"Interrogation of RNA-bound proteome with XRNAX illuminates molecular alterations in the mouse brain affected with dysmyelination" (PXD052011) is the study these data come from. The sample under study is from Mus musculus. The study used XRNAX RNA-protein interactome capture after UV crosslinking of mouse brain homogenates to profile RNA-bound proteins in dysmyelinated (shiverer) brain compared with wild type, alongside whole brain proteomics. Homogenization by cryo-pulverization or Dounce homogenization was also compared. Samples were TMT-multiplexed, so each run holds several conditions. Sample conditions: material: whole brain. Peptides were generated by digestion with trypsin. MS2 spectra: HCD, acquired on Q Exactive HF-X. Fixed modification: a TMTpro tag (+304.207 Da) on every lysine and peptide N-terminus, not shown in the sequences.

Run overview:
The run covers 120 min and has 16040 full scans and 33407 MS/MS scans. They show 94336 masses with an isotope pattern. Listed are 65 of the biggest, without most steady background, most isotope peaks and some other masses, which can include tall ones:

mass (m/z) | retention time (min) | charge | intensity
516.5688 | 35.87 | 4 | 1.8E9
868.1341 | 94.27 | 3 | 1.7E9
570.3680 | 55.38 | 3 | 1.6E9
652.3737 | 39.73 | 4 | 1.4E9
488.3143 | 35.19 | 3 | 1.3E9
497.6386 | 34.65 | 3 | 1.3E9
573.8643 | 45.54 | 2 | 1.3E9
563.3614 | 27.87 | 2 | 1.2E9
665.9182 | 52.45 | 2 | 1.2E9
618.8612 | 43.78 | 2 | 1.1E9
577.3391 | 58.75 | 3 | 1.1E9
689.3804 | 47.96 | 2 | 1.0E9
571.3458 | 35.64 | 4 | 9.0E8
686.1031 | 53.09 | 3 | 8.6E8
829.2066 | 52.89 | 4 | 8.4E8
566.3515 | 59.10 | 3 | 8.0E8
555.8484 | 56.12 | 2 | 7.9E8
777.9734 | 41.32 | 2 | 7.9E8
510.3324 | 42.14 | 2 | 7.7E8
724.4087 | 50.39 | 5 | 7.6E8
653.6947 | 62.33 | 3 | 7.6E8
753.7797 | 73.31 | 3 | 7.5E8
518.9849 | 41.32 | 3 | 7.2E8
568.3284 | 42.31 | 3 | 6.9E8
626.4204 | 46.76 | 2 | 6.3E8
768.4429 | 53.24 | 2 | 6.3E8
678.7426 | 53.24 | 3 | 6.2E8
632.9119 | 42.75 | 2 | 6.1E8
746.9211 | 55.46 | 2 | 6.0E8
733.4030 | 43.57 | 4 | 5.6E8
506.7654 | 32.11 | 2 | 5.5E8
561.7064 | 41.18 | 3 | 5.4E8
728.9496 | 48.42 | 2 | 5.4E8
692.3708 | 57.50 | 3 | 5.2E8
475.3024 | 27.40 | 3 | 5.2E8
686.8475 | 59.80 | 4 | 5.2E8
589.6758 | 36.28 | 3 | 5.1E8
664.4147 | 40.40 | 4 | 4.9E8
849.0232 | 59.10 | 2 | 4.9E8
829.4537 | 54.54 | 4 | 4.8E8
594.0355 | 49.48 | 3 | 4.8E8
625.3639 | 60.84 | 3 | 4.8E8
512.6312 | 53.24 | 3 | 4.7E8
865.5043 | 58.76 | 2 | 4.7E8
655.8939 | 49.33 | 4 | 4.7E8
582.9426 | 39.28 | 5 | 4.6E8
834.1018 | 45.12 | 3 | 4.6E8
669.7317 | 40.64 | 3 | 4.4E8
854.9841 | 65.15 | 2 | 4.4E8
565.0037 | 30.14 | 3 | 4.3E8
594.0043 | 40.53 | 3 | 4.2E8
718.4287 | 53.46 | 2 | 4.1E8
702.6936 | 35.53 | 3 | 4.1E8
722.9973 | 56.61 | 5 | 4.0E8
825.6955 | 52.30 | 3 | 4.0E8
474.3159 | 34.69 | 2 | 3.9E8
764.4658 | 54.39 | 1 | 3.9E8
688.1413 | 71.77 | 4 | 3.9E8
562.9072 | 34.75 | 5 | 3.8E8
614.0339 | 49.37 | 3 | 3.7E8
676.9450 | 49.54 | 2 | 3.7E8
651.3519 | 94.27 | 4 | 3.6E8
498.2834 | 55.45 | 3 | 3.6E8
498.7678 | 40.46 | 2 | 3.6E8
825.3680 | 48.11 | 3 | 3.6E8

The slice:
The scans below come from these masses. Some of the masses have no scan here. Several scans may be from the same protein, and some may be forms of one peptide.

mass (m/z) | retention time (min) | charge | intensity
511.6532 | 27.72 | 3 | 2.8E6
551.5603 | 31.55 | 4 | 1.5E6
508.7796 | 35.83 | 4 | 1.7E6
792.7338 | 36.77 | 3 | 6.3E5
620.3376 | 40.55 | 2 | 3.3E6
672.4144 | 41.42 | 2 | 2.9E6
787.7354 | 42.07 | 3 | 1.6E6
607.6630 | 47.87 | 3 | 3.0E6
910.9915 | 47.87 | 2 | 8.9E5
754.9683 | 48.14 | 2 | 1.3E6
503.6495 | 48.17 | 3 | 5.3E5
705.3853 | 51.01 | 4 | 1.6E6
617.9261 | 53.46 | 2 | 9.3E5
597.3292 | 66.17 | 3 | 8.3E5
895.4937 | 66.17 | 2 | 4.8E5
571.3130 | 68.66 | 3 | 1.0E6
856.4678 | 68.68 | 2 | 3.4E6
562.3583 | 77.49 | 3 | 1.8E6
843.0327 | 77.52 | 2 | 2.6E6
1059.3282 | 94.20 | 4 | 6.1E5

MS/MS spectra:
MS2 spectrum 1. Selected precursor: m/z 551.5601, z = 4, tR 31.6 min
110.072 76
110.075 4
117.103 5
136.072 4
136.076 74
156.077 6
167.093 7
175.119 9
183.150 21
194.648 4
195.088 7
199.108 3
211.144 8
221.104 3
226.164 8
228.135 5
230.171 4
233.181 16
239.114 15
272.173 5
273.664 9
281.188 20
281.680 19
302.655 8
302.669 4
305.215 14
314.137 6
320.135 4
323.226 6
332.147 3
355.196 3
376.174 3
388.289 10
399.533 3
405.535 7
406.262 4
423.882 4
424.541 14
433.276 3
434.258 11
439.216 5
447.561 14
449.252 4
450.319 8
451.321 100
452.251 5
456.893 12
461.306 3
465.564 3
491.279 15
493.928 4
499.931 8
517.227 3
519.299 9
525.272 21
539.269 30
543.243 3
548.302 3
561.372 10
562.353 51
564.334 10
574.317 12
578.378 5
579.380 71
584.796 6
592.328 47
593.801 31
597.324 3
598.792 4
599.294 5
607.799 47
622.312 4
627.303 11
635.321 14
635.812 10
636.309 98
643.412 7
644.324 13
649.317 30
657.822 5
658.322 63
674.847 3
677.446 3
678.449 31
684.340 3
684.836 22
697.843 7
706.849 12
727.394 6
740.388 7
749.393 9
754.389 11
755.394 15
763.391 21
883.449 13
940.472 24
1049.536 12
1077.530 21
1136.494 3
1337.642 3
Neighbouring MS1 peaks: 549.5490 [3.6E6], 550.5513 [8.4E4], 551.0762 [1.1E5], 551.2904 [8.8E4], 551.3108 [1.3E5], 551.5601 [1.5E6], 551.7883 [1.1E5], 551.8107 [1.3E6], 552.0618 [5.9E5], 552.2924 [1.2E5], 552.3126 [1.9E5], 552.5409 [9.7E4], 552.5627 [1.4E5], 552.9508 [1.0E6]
Ions assigned: 451.321: y1, 110.072: immonium H, 136.076: immonium Y, 579.380: y2, 658.322: b9 2+, 562.353: y2-NH3, 607.799: b8 2+, 592.328: b3, 678.449: y3, 649.317: b9-H2O 2+, 539.269: b7 2+, 940.472: b6, 183.150: PI-CO internal, 1077.530: b7, 763.391: b11 2+, 281.680: y2-NH3 2+, 239.114: HT internal, 491.279: b2, 755.394: b4, 305.215: tag ion, 883.449: b5, 706.849: b10 2+, 574.317: b3-H2O, 1049.536: a7, 754.389: b11-H2O 2+, 434.258: b1, 564.334: a3, 561.372: y2-H2O, 211.144: PI internal, 226.164: y1 2+, 195.088: GH internal, 697.843: b10-H2O 2+, 167.093: GH-CO internal, 405.535: b8 3+, 727.394: a4, 599.294: b8-H2O 2+ iso1, 228.135: VQ internal, 439.216: b9 3+, 406.262: a1, 449.252: HTPI internal, 598.792: b8-H2O 2+, 376.174: HHT internal, 332.147: GHH internal, 199.108: TP internal, 221.104: HT-H2O internal
Suggested sequence: EGTYQGHHTPIVQK
Assignment confidence: 99%

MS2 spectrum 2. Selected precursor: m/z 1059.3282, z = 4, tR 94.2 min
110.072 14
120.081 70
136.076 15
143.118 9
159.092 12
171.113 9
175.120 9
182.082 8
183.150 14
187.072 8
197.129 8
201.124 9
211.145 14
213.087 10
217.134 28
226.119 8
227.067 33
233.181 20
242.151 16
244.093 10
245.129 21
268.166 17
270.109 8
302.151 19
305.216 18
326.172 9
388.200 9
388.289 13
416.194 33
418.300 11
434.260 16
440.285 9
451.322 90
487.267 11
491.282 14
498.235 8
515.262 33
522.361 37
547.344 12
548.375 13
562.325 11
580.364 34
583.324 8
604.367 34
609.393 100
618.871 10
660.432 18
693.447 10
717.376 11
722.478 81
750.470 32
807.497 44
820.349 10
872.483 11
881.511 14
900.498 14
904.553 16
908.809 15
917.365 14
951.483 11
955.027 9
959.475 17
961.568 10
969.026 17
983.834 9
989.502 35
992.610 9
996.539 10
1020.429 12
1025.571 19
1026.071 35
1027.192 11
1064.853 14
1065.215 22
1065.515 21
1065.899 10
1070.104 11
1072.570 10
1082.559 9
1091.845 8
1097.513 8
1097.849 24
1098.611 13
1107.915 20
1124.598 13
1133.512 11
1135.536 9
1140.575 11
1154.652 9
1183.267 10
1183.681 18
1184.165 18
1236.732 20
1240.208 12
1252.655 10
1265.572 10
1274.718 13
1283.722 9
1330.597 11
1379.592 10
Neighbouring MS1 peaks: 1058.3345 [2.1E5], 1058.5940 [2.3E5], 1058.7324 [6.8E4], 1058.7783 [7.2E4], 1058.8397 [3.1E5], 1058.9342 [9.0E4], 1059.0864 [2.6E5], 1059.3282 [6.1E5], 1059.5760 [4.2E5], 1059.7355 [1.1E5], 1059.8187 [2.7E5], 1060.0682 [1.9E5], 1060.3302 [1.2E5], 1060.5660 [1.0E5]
Ions assigned: 451.322: y1, 120.081: immonium F, 807.497: b4, 580.364: y2, 750.470: y4, 660.432: b3, 305.216: tag ion, 904.553: b5, 881.511: y5, 1124.598: y8, 1274.718: b18-NH3 2+, 547.344: b2, 418.300: b1, 961.568: b11 2+, 996.539: y6, 244.093: GAD internal, 1252.655: y10, 693.447: y3, 326.172: PVE internal, 1154.652: b15 2+
Suggested sequence: LELFPVELEKDSEGLGISIIGMGAGADMGLEK at M+3
Assignment confidence: 90%

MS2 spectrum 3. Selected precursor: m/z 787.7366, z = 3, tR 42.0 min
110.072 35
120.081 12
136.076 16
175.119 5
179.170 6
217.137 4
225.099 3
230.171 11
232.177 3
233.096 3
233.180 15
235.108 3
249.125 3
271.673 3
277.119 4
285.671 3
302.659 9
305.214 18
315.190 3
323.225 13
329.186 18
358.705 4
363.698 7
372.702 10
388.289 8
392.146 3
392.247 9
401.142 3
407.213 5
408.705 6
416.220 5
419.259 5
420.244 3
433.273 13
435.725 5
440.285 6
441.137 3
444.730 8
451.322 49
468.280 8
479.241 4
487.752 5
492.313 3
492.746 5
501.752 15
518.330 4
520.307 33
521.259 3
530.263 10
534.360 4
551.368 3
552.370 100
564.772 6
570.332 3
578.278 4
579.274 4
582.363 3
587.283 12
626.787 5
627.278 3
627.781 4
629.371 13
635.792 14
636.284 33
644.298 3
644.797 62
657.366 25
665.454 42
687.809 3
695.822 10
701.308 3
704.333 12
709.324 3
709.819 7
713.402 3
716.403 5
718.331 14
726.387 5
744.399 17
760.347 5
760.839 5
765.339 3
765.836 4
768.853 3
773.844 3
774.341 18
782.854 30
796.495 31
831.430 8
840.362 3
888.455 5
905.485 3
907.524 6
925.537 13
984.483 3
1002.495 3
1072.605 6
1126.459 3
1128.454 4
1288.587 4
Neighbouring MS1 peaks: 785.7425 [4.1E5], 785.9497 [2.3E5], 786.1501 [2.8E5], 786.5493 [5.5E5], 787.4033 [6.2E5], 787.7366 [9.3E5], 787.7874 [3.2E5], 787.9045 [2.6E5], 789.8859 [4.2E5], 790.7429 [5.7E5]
Ions assigned: 552.370: y2, 644.797: b10 2+, 451.322: y1, 665.454: y3, 110.072: immonium H, 636.284: b10-NH3 2+, 520.307: b2, 796.495: y4, 782.854: b12 2+, 657.366: b3, 329.186: b3 2+, 774.341: b12-NH3 2+, 305.214: tag ion, 744.399: b4, 501.752: b7 2+, 718.331: b11 2+, 635.792: b10-H2O 2+, 629.371: a3, 925.537: y5, 120.081: immonium F, 587.283: b9 2+, 530.263: b8 2+, 372.702: b4 2+, 392.247: b1, 831.430: b5, 444.730: b6 2+, 363.698: b4-H2O 2+, 709.819: b11-NH3 2+, 1072.605: y6, 907.524: y5-H2O, 492.746: b7-H2O 2+, 416.220: b5 2+, 435.725: b6-H2O 2+, 726.387: b4-H2O, 407.213: b5-H2O 2+, 888.455: b6, 716.403: a4, 1288.587: b10, 578.278: b9-H2O 2+, 534.360: y2-H2O, 277.119: FE internal, 709.324: b11-H2O 2+, 521.259: b8-H2O 2+, 225.099: HS internal, 984.483: b7-H2O, 1002.495: b7, 392.146: DFE internal, 773.844: b12-H2O 2+, 492.313: a2, 249.125: FE-CO internal, 401.142: NGND internal
Suggested sequence: SQHSSGNGNDFEMITK at M+1
Assignment confidence: 99%

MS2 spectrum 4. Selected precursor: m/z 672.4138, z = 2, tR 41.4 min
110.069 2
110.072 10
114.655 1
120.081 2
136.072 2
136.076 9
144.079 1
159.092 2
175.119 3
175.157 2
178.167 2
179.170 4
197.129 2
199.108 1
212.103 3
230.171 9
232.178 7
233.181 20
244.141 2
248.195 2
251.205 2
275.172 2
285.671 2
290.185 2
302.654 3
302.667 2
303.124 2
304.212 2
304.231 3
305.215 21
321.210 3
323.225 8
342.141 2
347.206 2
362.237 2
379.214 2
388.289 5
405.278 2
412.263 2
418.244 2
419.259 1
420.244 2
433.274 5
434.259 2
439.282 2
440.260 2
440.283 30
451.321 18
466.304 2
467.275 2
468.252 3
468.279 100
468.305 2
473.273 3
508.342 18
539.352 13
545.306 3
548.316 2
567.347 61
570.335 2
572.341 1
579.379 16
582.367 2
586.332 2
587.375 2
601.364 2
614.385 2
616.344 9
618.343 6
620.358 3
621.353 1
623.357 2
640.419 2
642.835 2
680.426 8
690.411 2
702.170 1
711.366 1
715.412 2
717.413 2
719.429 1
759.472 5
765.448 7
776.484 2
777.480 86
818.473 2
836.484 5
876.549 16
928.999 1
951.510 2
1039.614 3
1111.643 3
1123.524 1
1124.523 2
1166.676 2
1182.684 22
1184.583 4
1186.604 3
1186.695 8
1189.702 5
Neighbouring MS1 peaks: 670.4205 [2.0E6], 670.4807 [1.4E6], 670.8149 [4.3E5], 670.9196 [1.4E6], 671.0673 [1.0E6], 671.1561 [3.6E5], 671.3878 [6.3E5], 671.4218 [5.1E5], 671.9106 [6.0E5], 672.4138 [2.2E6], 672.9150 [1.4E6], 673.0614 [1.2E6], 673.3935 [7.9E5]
Ions assigned: 468.279: b1, 777.480: y5, 567.347: b2, 440.283: a1, 305.215: tag ion, 508.342: y2, 451.321: y1, 876.549: y6, 579.379: y3, 539.352: a2, 136.076: immonium Y, 680.426: y4, 765.448: b4, 759.472: y5-H2O, 836.484: b5, 818.473: b5-H2O, 197.129: VP internal, 199.108: PT internal
Suggested sequence: YVPTAGK
Assignment confidence: 99%

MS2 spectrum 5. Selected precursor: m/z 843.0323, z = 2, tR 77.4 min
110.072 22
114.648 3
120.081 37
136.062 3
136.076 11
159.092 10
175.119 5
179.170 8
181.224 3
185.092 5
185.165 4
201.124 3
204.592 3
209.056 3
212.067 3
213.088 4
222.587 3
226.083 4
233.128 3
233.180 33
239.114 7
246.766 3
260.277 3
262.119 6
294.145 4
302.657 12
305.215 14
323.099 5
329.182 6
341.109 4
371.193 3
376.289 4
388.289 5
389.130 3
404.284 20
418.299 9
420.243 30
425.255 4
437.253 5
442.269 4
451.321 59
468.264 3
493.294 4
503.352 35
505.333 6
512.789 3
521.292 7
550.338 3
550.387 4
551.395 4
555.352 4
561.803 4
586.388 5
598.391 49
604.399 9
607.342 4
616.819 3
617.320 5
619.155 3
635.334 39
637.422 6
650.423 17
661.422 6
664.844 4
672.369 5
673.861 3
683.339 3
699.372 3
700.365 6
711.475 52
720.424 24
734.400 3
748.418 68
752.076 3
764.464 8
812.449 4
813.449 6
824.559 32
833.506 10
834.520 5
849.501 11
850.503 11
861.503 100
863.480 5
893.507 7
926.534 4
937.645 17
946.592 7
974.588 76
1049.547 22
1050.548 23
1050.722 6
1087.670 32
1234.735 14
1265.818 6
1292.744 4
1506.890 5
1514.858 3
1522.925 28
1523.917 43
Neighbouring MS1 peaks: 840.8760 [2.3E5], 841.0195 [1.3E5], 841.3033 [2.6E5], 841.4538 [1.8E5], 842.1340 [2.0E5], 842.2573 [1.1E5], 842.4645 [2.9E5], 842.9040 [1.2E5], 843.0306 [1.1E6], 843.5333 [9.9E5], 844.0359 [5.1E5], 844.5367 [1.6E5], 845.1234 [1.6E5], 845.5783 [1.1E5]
Ions assigned: 861.503: b5, 974.588: b6, 748.418: b4, 451.321: y1, 711.475: y3, 598.391: y2, 635.334: b3, 120.081: immonium F, 1087.670: b7, 824.559: y4, 420.243: b1, 720.424: a4, 937.645: y5, 305.215: tag ion, 1234.735: b8, 833.506: a5, 946.592: a6, 521.292: b2, 1265.818: y8, 329.182: TNL internal, 1050.722: y6, 617.320: b3-H2O, 834.520: p-NH3 2+, 442.269: TNLL internal, 493.294: a2, 607.342: a3
Suggested sequence: DTNLLILFK
Assignment confidence: 99%

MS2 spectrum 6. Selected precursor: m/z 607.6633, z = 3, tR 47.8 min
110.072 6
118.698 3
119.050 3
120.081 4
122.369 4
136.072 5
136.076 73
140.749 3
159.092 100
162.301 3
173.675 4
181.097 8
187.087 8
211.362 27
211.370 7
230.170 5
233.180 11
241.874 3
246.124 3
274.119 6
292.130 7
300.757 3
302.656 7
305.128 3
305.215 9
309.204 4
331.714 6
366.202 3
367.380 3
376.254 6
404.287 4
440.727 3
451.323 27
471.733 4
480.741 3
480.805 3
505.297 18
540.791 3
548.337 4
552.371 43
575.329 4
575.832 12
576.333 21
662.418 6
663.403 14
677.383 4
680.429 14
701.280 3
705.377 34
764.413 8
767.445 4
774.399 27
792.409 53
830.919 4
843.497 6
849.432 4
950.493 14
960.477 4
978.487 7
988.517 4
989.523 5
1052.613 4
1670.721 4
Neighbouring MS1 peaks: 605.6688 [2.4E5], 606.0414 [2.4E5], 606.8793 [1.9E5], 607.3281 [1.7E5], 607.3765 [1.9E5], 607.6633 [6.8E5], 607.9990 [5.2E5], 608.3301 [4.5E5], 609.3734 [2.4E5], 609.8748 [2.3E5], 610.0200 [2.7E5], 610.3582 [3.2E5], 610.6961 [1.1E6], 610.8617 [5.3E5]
Ions assigned: 159.092: immonium W, 136.076: immonium Y, 792.409: b5, 552.371: y2, 705.377: b4, 451.323: y1, 774.399: b5-H2O, 576.333: b3, 505.297: b2, 680.429: y3, 950.493: a6, 663.403: y3-NH3, 305.215: tag ion, 764.413: a5, 292.130: YQ internal, 978.487: b6, 662.418: y3-H2O, 274.119: SW internal, 376.254: b1, 843.497: y4, 331.714: y3-H2O 2+, 960.477: b6-H2O, 677.383: a4, 548.337: a3, 246.124: SW-CO internal
Suggested sequence: AEAESWYQTK
Assignment confidence: 99%

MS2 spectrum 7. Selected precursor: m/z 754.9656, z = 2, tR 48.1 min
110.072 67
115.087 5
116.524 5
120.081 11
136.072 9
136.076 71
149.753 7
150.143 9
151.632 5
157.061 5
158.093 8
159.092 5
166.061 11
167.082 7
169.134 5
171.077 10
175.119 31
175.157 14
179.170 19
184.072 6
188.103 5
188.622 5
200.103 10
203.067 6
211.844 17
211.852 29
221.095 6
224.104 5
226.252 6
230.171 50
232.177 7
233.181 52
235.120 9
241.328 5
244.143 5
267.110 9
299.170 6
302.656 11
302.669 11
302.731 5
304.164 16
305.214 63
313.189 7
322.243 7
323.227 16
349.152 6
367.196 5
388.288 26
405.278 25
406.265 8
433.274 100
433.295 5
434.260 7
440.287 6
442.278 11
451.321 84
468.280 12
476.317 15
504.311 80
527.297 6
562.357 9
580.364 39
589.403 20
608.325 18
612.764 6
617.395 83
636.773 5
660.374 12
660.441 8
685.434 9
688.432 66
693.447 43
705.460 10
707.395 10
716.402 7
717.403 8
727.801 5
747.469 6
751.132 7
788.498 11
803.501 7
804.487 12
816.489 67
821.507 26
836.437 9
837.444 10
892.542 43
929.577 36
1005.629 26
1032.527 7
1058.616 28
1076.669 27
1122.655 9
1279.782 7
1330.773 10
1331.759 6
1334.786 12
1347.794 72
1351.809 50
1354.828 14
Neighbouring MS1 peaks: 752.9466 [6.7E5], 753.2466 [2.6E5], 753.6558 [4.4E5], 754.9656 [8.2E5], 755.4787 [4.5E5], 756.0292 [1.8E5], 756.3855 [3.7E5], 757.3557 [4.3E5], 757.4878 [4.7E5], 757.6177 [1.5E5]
Ions assigned: 433.274: b1, 451.321: y1, 617.395: b3, 504.311: b2, 816.489: b5, 688.432: b4, 305.214: tag ion, 693.447: y3, 892.542: y5, 580.364: y2, 929.577: b6, 1058.616: b7, 1076.669: y7, 821.507: y4, 1005.629: y6, 405.278: a1, 589.403: a3, 476.317: a2, 804.487: y4-NH3, 788.498: a5, 200.103: AQ internal, 562.357: y2-H2O, 660.441: a4, 313.189: LAQ internal, 803.501: y4-H2O
Suggested sequence: QALAQLEK
Assignment confidence: 90%

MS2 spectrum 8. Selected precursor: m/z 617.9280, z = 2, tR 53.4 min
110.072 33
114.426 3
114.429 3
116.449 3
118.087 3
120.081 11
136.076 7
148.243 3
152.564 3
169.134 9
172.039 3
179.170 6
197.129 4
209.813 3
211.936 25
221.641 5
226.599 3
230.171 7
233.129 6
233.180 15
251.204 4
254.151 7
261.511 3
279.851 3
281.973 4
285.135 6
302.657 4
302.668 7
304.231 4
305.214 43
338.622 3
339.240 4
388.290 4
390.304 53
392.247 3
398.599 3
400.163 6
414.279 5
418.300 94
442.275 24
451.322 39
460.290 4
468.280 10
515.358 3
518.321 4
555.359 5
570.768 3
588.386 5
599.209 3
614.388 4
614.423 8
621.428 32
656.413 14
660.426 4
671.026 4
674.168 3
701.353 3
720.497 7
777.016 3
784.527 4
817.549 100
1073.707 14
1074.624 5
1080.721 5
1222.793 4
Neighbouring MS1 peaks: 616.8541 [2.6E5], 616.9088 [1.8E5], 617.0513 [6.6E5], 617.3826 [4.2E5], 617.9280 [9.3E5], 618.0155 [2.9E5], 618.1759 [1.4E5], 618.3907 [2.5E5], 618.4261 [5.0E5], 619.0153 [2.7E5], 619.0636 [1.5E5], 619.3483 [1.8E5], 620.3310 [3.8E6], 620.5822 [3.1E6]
Ions assigned: nothing assigned
Suggested sequence: none found

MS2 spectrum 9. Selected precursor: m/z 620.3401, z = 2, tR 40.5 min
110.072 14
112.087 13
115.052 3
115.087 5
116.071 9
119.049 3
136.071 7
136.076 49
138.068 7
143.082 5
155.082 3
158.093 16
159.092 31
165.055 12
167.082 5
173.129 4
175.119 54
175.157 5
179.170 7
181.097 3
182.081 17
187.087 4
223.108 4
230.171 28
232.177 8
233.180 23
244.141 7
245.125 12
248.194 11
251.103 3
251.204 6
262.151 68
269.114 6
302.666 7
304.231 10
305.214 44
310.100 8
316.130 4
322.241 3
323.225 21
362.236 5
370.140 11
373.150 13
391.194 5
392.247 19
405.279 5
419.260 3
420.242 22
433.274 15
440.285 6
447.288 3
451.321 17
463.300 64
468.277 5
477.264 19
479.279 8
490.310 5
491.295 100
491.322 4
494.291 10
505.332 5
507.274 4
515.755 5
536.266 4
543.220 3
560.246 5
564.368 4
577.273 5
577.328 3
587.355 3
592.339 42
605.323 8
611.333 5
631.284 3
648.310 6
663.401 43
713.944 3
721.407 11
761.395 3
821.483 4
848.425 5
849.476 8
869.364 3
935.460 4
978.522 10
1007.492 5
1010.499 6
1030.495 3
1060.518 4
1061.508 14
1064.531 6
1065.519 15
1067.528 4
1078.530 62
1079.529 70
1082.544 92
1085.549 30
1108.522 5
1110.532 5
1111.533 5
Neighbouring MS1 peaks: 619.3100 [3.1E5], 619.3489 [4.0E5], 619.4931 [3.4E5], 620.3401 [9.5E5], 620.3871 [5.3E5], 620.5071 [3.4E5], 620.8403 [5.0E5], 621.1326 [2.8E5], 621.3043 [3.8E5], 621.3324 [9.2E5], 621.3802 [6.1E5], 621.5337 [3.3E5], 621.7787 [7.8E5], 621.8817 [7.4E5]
Ions assigned: 262.151: y2, 175.119: y1, 305.214: tag ion, 663.401: b4, 159.092: immonium W, 392.247: b1, 158.093: y1-NH3, 112.087: immonium R-NH3, 245.125: y2-NH3, 978.522: b6, 849.476: b5, 479.279: b2, 244.141: y2-H2O, 648.310: y5, 848.425: y7, 611.333: p-H2O 2+, 577.273: y4, 560.246: y4-NH3, 391.194: y3, 821.483: a5, 564.368: a3, 631.284: y5-NH3, 761.395: y6
Suggested sequence: SSLAWESR
Assignment confidence: 99%

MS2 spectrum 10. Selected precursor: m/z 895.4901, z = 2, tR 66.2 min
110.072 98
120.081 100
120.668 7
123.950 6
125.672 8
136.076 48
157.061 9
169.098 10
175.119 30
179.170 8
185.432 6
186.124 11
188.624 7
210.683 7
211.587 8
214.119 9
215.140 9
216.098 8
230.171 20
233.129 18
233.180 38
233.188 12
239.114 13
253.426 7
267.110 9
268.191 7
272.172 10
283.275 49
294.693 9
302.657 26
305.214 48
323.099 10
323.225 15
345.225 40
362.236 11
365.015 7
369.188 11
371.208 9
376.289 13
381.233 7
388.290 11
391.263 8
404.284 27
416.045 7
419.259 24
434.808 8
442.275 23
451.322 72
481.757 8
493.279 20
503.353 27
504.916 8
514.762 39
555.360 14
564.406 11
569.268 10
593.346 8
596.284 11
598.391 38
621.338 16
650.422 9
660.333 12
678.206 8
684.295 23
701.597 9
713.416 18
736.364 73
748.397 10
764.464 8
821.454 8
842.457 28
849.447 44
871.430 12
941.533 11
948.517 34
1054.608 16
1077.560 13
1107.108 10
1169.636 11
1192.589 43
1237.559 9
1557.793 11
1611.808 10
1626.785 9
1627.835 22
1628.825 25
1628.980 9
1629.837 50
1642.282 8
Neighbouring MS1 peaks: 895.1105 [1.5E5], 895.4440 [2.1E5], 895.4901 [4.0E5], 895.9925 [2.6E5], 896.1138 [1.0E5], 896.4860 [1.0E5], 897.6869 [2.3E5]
Ions assigned: 120.081: immonium F, 736.364: b4, 451.322: y1, 305.214: tag ion, 849.447: b5, 1192.589: b8, 598.391: y2, 948.517: b6, 842.457: y4, 493.279: b2, 713.416: y3, 1054.608: y6, 621.338: b3, 1077.560: b7, 1169.636: y7, 362.236: b1, 941.533: y5, 821.454: a5, 593.346: a3
Suggested sequence: GMQDLVEDFK
Assignment confidence: 99%

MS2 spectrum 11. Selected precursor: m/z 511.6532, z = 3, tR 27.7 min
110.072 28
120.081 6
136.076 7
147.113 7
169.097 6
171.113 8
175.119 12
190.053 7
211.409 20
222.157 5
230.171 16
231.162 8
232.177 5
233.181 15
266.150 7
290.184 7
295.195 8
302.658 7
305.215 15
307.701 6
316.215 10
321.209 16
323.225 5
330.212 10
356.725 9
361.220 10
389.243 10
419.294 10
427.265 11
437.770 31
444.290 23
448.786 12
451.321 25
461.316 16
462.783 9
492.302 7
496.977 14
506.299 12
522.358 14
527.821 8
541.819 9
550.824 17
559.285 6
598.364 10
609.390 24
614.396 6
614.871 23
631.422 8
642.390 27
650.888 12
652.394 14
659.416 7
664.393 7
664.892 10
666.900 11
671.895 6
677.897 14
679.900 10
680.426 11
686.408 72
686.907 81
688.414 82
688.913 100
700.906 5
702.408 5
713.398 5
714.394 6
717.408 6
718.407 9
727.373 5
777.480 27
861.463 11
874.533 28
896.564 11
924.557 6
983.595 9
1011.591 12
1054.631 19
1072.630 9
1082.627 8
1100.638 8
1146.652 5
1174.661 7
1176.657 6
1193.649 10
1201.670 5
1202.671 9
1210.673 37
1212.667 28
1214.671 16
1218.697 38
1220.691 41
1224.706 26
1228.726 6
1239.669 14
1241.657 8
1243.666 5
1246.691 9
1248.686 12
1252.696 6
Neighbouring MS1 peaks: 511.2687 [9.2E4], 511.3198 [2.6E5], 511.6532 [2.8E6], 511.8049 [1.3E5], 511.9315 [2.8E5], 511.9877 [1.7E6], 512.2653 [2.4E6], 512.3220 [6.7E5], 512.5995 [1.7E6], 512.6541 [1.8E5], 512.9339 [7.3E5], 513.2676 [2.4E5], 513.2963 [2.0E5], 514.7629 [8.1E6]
Ions assigned: 437.770: y6 2+, 874.533: y6, 777.480: y5, 642.390: b3-NH3, 451.321: y1, 609.390: y3, 1054.631: y8-H2O, 321.209: b3-H2O 2+, 461.316: b1, 305.215: tag ion, 522.358: y2, 506.299: b7 2+, 1011.591: b7, 896.564: a6, 680.426: y4, 427.265: b5 2+, 330.212: b3 2+, 389.243: y5 2+, 1072.630: y8, 983.595: a7, 541.819: b8 2+, 462.783: b6 2+, 631.422: a3, 231.162: b1 2+, 1082.627: b8, 266.150: PPA internal, 659.416: b3, 924.557: b6
Suggested sequence: RPTPPASAK
Assignment confidence: 99%

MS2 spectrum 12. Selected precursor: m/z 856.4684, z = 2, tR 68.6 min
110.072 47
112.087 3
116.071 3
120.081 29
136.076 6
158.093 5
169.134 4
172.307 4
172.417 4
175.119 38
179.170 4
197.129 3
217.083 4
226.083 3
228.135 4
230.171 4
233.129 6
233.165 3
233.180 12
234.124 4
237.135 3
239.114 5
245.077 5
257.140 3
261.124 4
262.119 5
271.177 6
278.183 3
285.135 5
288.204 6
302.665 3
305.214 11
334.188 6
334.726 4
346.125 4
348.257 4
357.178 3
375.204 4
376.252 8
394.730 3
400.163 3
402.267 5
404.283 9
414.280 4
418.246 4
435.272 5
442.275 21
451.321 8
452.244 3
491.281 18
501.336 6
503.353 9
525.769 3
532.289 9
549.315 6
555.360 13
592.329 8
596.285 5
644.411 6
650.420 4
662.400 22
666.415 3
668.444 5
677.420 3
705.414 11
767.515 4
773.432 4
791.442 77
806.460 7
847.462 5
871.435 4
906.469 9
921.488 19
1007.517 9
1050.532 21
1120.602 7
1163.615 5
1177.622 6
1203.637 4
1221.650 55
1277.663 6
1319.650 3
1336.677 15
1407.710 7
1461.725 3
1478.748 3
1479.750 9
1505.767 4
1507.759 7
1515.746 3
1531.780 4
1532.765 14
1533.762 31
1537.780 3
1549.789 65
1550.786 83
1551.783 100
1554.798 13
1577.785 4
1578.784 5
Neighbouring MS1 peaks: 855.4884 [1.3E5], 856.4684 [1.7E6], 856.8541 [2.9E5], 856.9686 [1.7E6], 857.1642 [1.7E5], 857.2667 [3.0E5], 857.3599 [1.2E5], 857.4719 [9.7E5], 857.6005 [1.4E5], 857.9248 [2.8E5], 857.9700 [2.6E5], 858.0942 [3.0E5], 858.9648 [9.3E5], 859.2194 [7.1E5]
Ions assigned: 791.442: y6, 1221.650: y10, 175.119: y1, 120.081: immonium F, 662.400: y5, 1050.532: b7, 921.488: b6, 491.281: b2, 1336.677: y11, 305.214: tag ion, 705.414: b4, 906.469: y7, 532.289: y4-NH3, 1007.517: y8, 592.329: b3, 376.252: b1, 1120.602: y9, 1407.710: b10-NH3, 806.460: b5, 549.315: y4, 1277.663: b9, 271.177: y2-NH3, 288.204: y2, 847.462: p-H2O 2+, 435.272: y3, 1163.615: b8, 158.093: y1-NH3, 418.246: y3-NH3, 375.204: INF internal, 346.125: TDE internal, 348.257: a1, 1203.637: y10-H2O, 773.432: y6-H2O, 357.178: EIN internal, 112.087: immonium R-NH3, 1319.650: y11-NH3, 677.420: a4
Suggested sequence: ADTLTDEINFLR
Assignment confidence: 99%

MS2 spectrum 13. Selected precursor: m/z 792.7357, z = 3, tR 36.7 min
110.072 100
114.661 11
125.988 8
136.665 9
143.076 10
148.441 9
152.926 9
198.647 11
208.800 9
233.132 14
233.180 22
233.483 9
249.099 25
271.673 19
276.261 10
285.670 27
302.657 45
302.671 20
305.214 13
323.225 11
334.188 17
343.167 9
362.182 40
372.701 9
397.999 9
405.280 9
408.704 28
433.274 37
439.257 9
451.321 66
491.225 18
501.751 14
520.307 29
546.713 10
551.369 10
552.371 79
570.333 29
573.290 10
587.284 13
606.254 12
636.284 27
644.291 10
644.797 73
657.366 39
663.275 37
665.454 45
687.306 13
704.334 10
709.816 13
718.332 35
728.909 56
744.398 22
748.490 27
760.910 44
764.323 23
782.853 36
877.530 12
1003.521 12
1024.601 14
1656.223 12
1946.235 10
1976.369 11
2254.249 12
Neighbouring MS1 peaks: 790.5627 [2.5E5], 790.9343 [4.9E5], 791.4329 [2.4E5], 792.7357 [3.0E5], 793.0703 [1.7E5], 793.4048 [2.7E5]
Ions assigned: 110.072: immonium H, 552.371: y2, 644.797: b10 2+, 451.321: y1, 665.454: y3, 657.366: b3, 782.853: b12 2+, 718.332: b11 2+, 520.307: b2, 636.284: b10-NH3 2+, 748.490: y4-CH4SO, 744.398: b4, 501.751: b7 2+, 1024.601: y6-CH4SO, 305.214: tag ion, 709.816: b11-NH3 2+, 587.284: b9 2+, 877.530: y5-CH4SO, 372.701: b4 2+
Suggested sequence: SQHSSGNGNDFEM[Oxidation]ITK
Assignment confidence: 98%

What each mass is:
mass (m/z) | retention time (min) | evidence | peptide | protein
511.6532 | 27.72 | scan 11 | RPTPPASAK | Cacnb1
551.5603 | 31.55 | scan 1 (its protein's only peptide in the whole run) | EGTYQGHHTPIVQK | mt-Co3 (rests on one peptide)
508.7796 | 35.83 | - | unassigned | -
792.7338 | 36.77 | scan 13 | SQHSSGNGNDFEM[Oxidation]ITK | Sec62
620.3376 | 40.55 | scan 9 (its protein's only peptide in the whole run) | SSLAWESR | Cspg5 (rests on one peptide)
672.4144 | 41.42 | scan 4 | YVPTAGK | Syt1 (or a close relative)
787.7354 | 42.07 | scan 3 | SQHSSGNGNDFEMITK at M+1 | Sec62
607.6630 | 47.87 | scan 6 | AEAESWYQTK | KRT6A of Homo sapiens (or a close relative), a contaminant
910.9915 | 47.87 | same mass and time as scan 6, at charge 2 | AEAESWYQTK | KRT6A of Homo sapiens (or a close relative), a contaminant
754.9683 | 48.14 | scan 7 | QALAQLEK | Cacnb1
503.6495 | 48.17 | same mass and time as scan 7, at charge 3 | QALAQLEK | Cacnb1
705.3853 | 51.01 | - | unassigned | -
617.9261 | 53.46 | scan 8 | unassigned | -
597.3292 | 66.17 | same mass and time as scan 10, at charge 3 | GMQDLVEDFK | KRT6A of Homo sapiens (or a close relative), a contaminant
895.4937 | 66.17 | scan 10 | GMQDLVEDFK | KRT6A of Homo sapiens (or a close relative), a contaminant
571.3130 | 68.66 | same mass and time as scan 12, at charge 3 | ADTLTDEINFLR | KRT6A of Homo sapiens (or a close relative), a contaminant
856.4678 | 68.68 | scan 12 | ADTLTDEINFLR | KRT6A of Homo sapiens (or a close relative), a contaminant
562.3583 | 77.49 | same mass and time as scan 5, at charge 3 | DTNLLILFK | Ssb
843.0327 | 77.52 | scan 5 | DTNLLILFK | Ssb
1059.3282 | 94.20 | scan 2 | LELFPVELEKDSEGLGISIIGMGAGADMGLEK at M+3 | Ppp1r9b

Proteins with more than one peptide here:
- Scans 6, 10 and 12: 3 peptides of Keratin, type II cytoskeletal 6A (KRT6A, P02538, Homo sapiens), a common contaminant. These scans cover residues 241-250, 288-299 and 350-359 of its 564 residues. 1 of the peptides could also come from a close relative.
- Scans 7 and 11: 2 peptides of Voltage-dependent L-type calcium channel subunit beta-1 (Cacnb1, Q8R3Z5). These scans cover residues 88-95 and 203-211 of its 597 residues.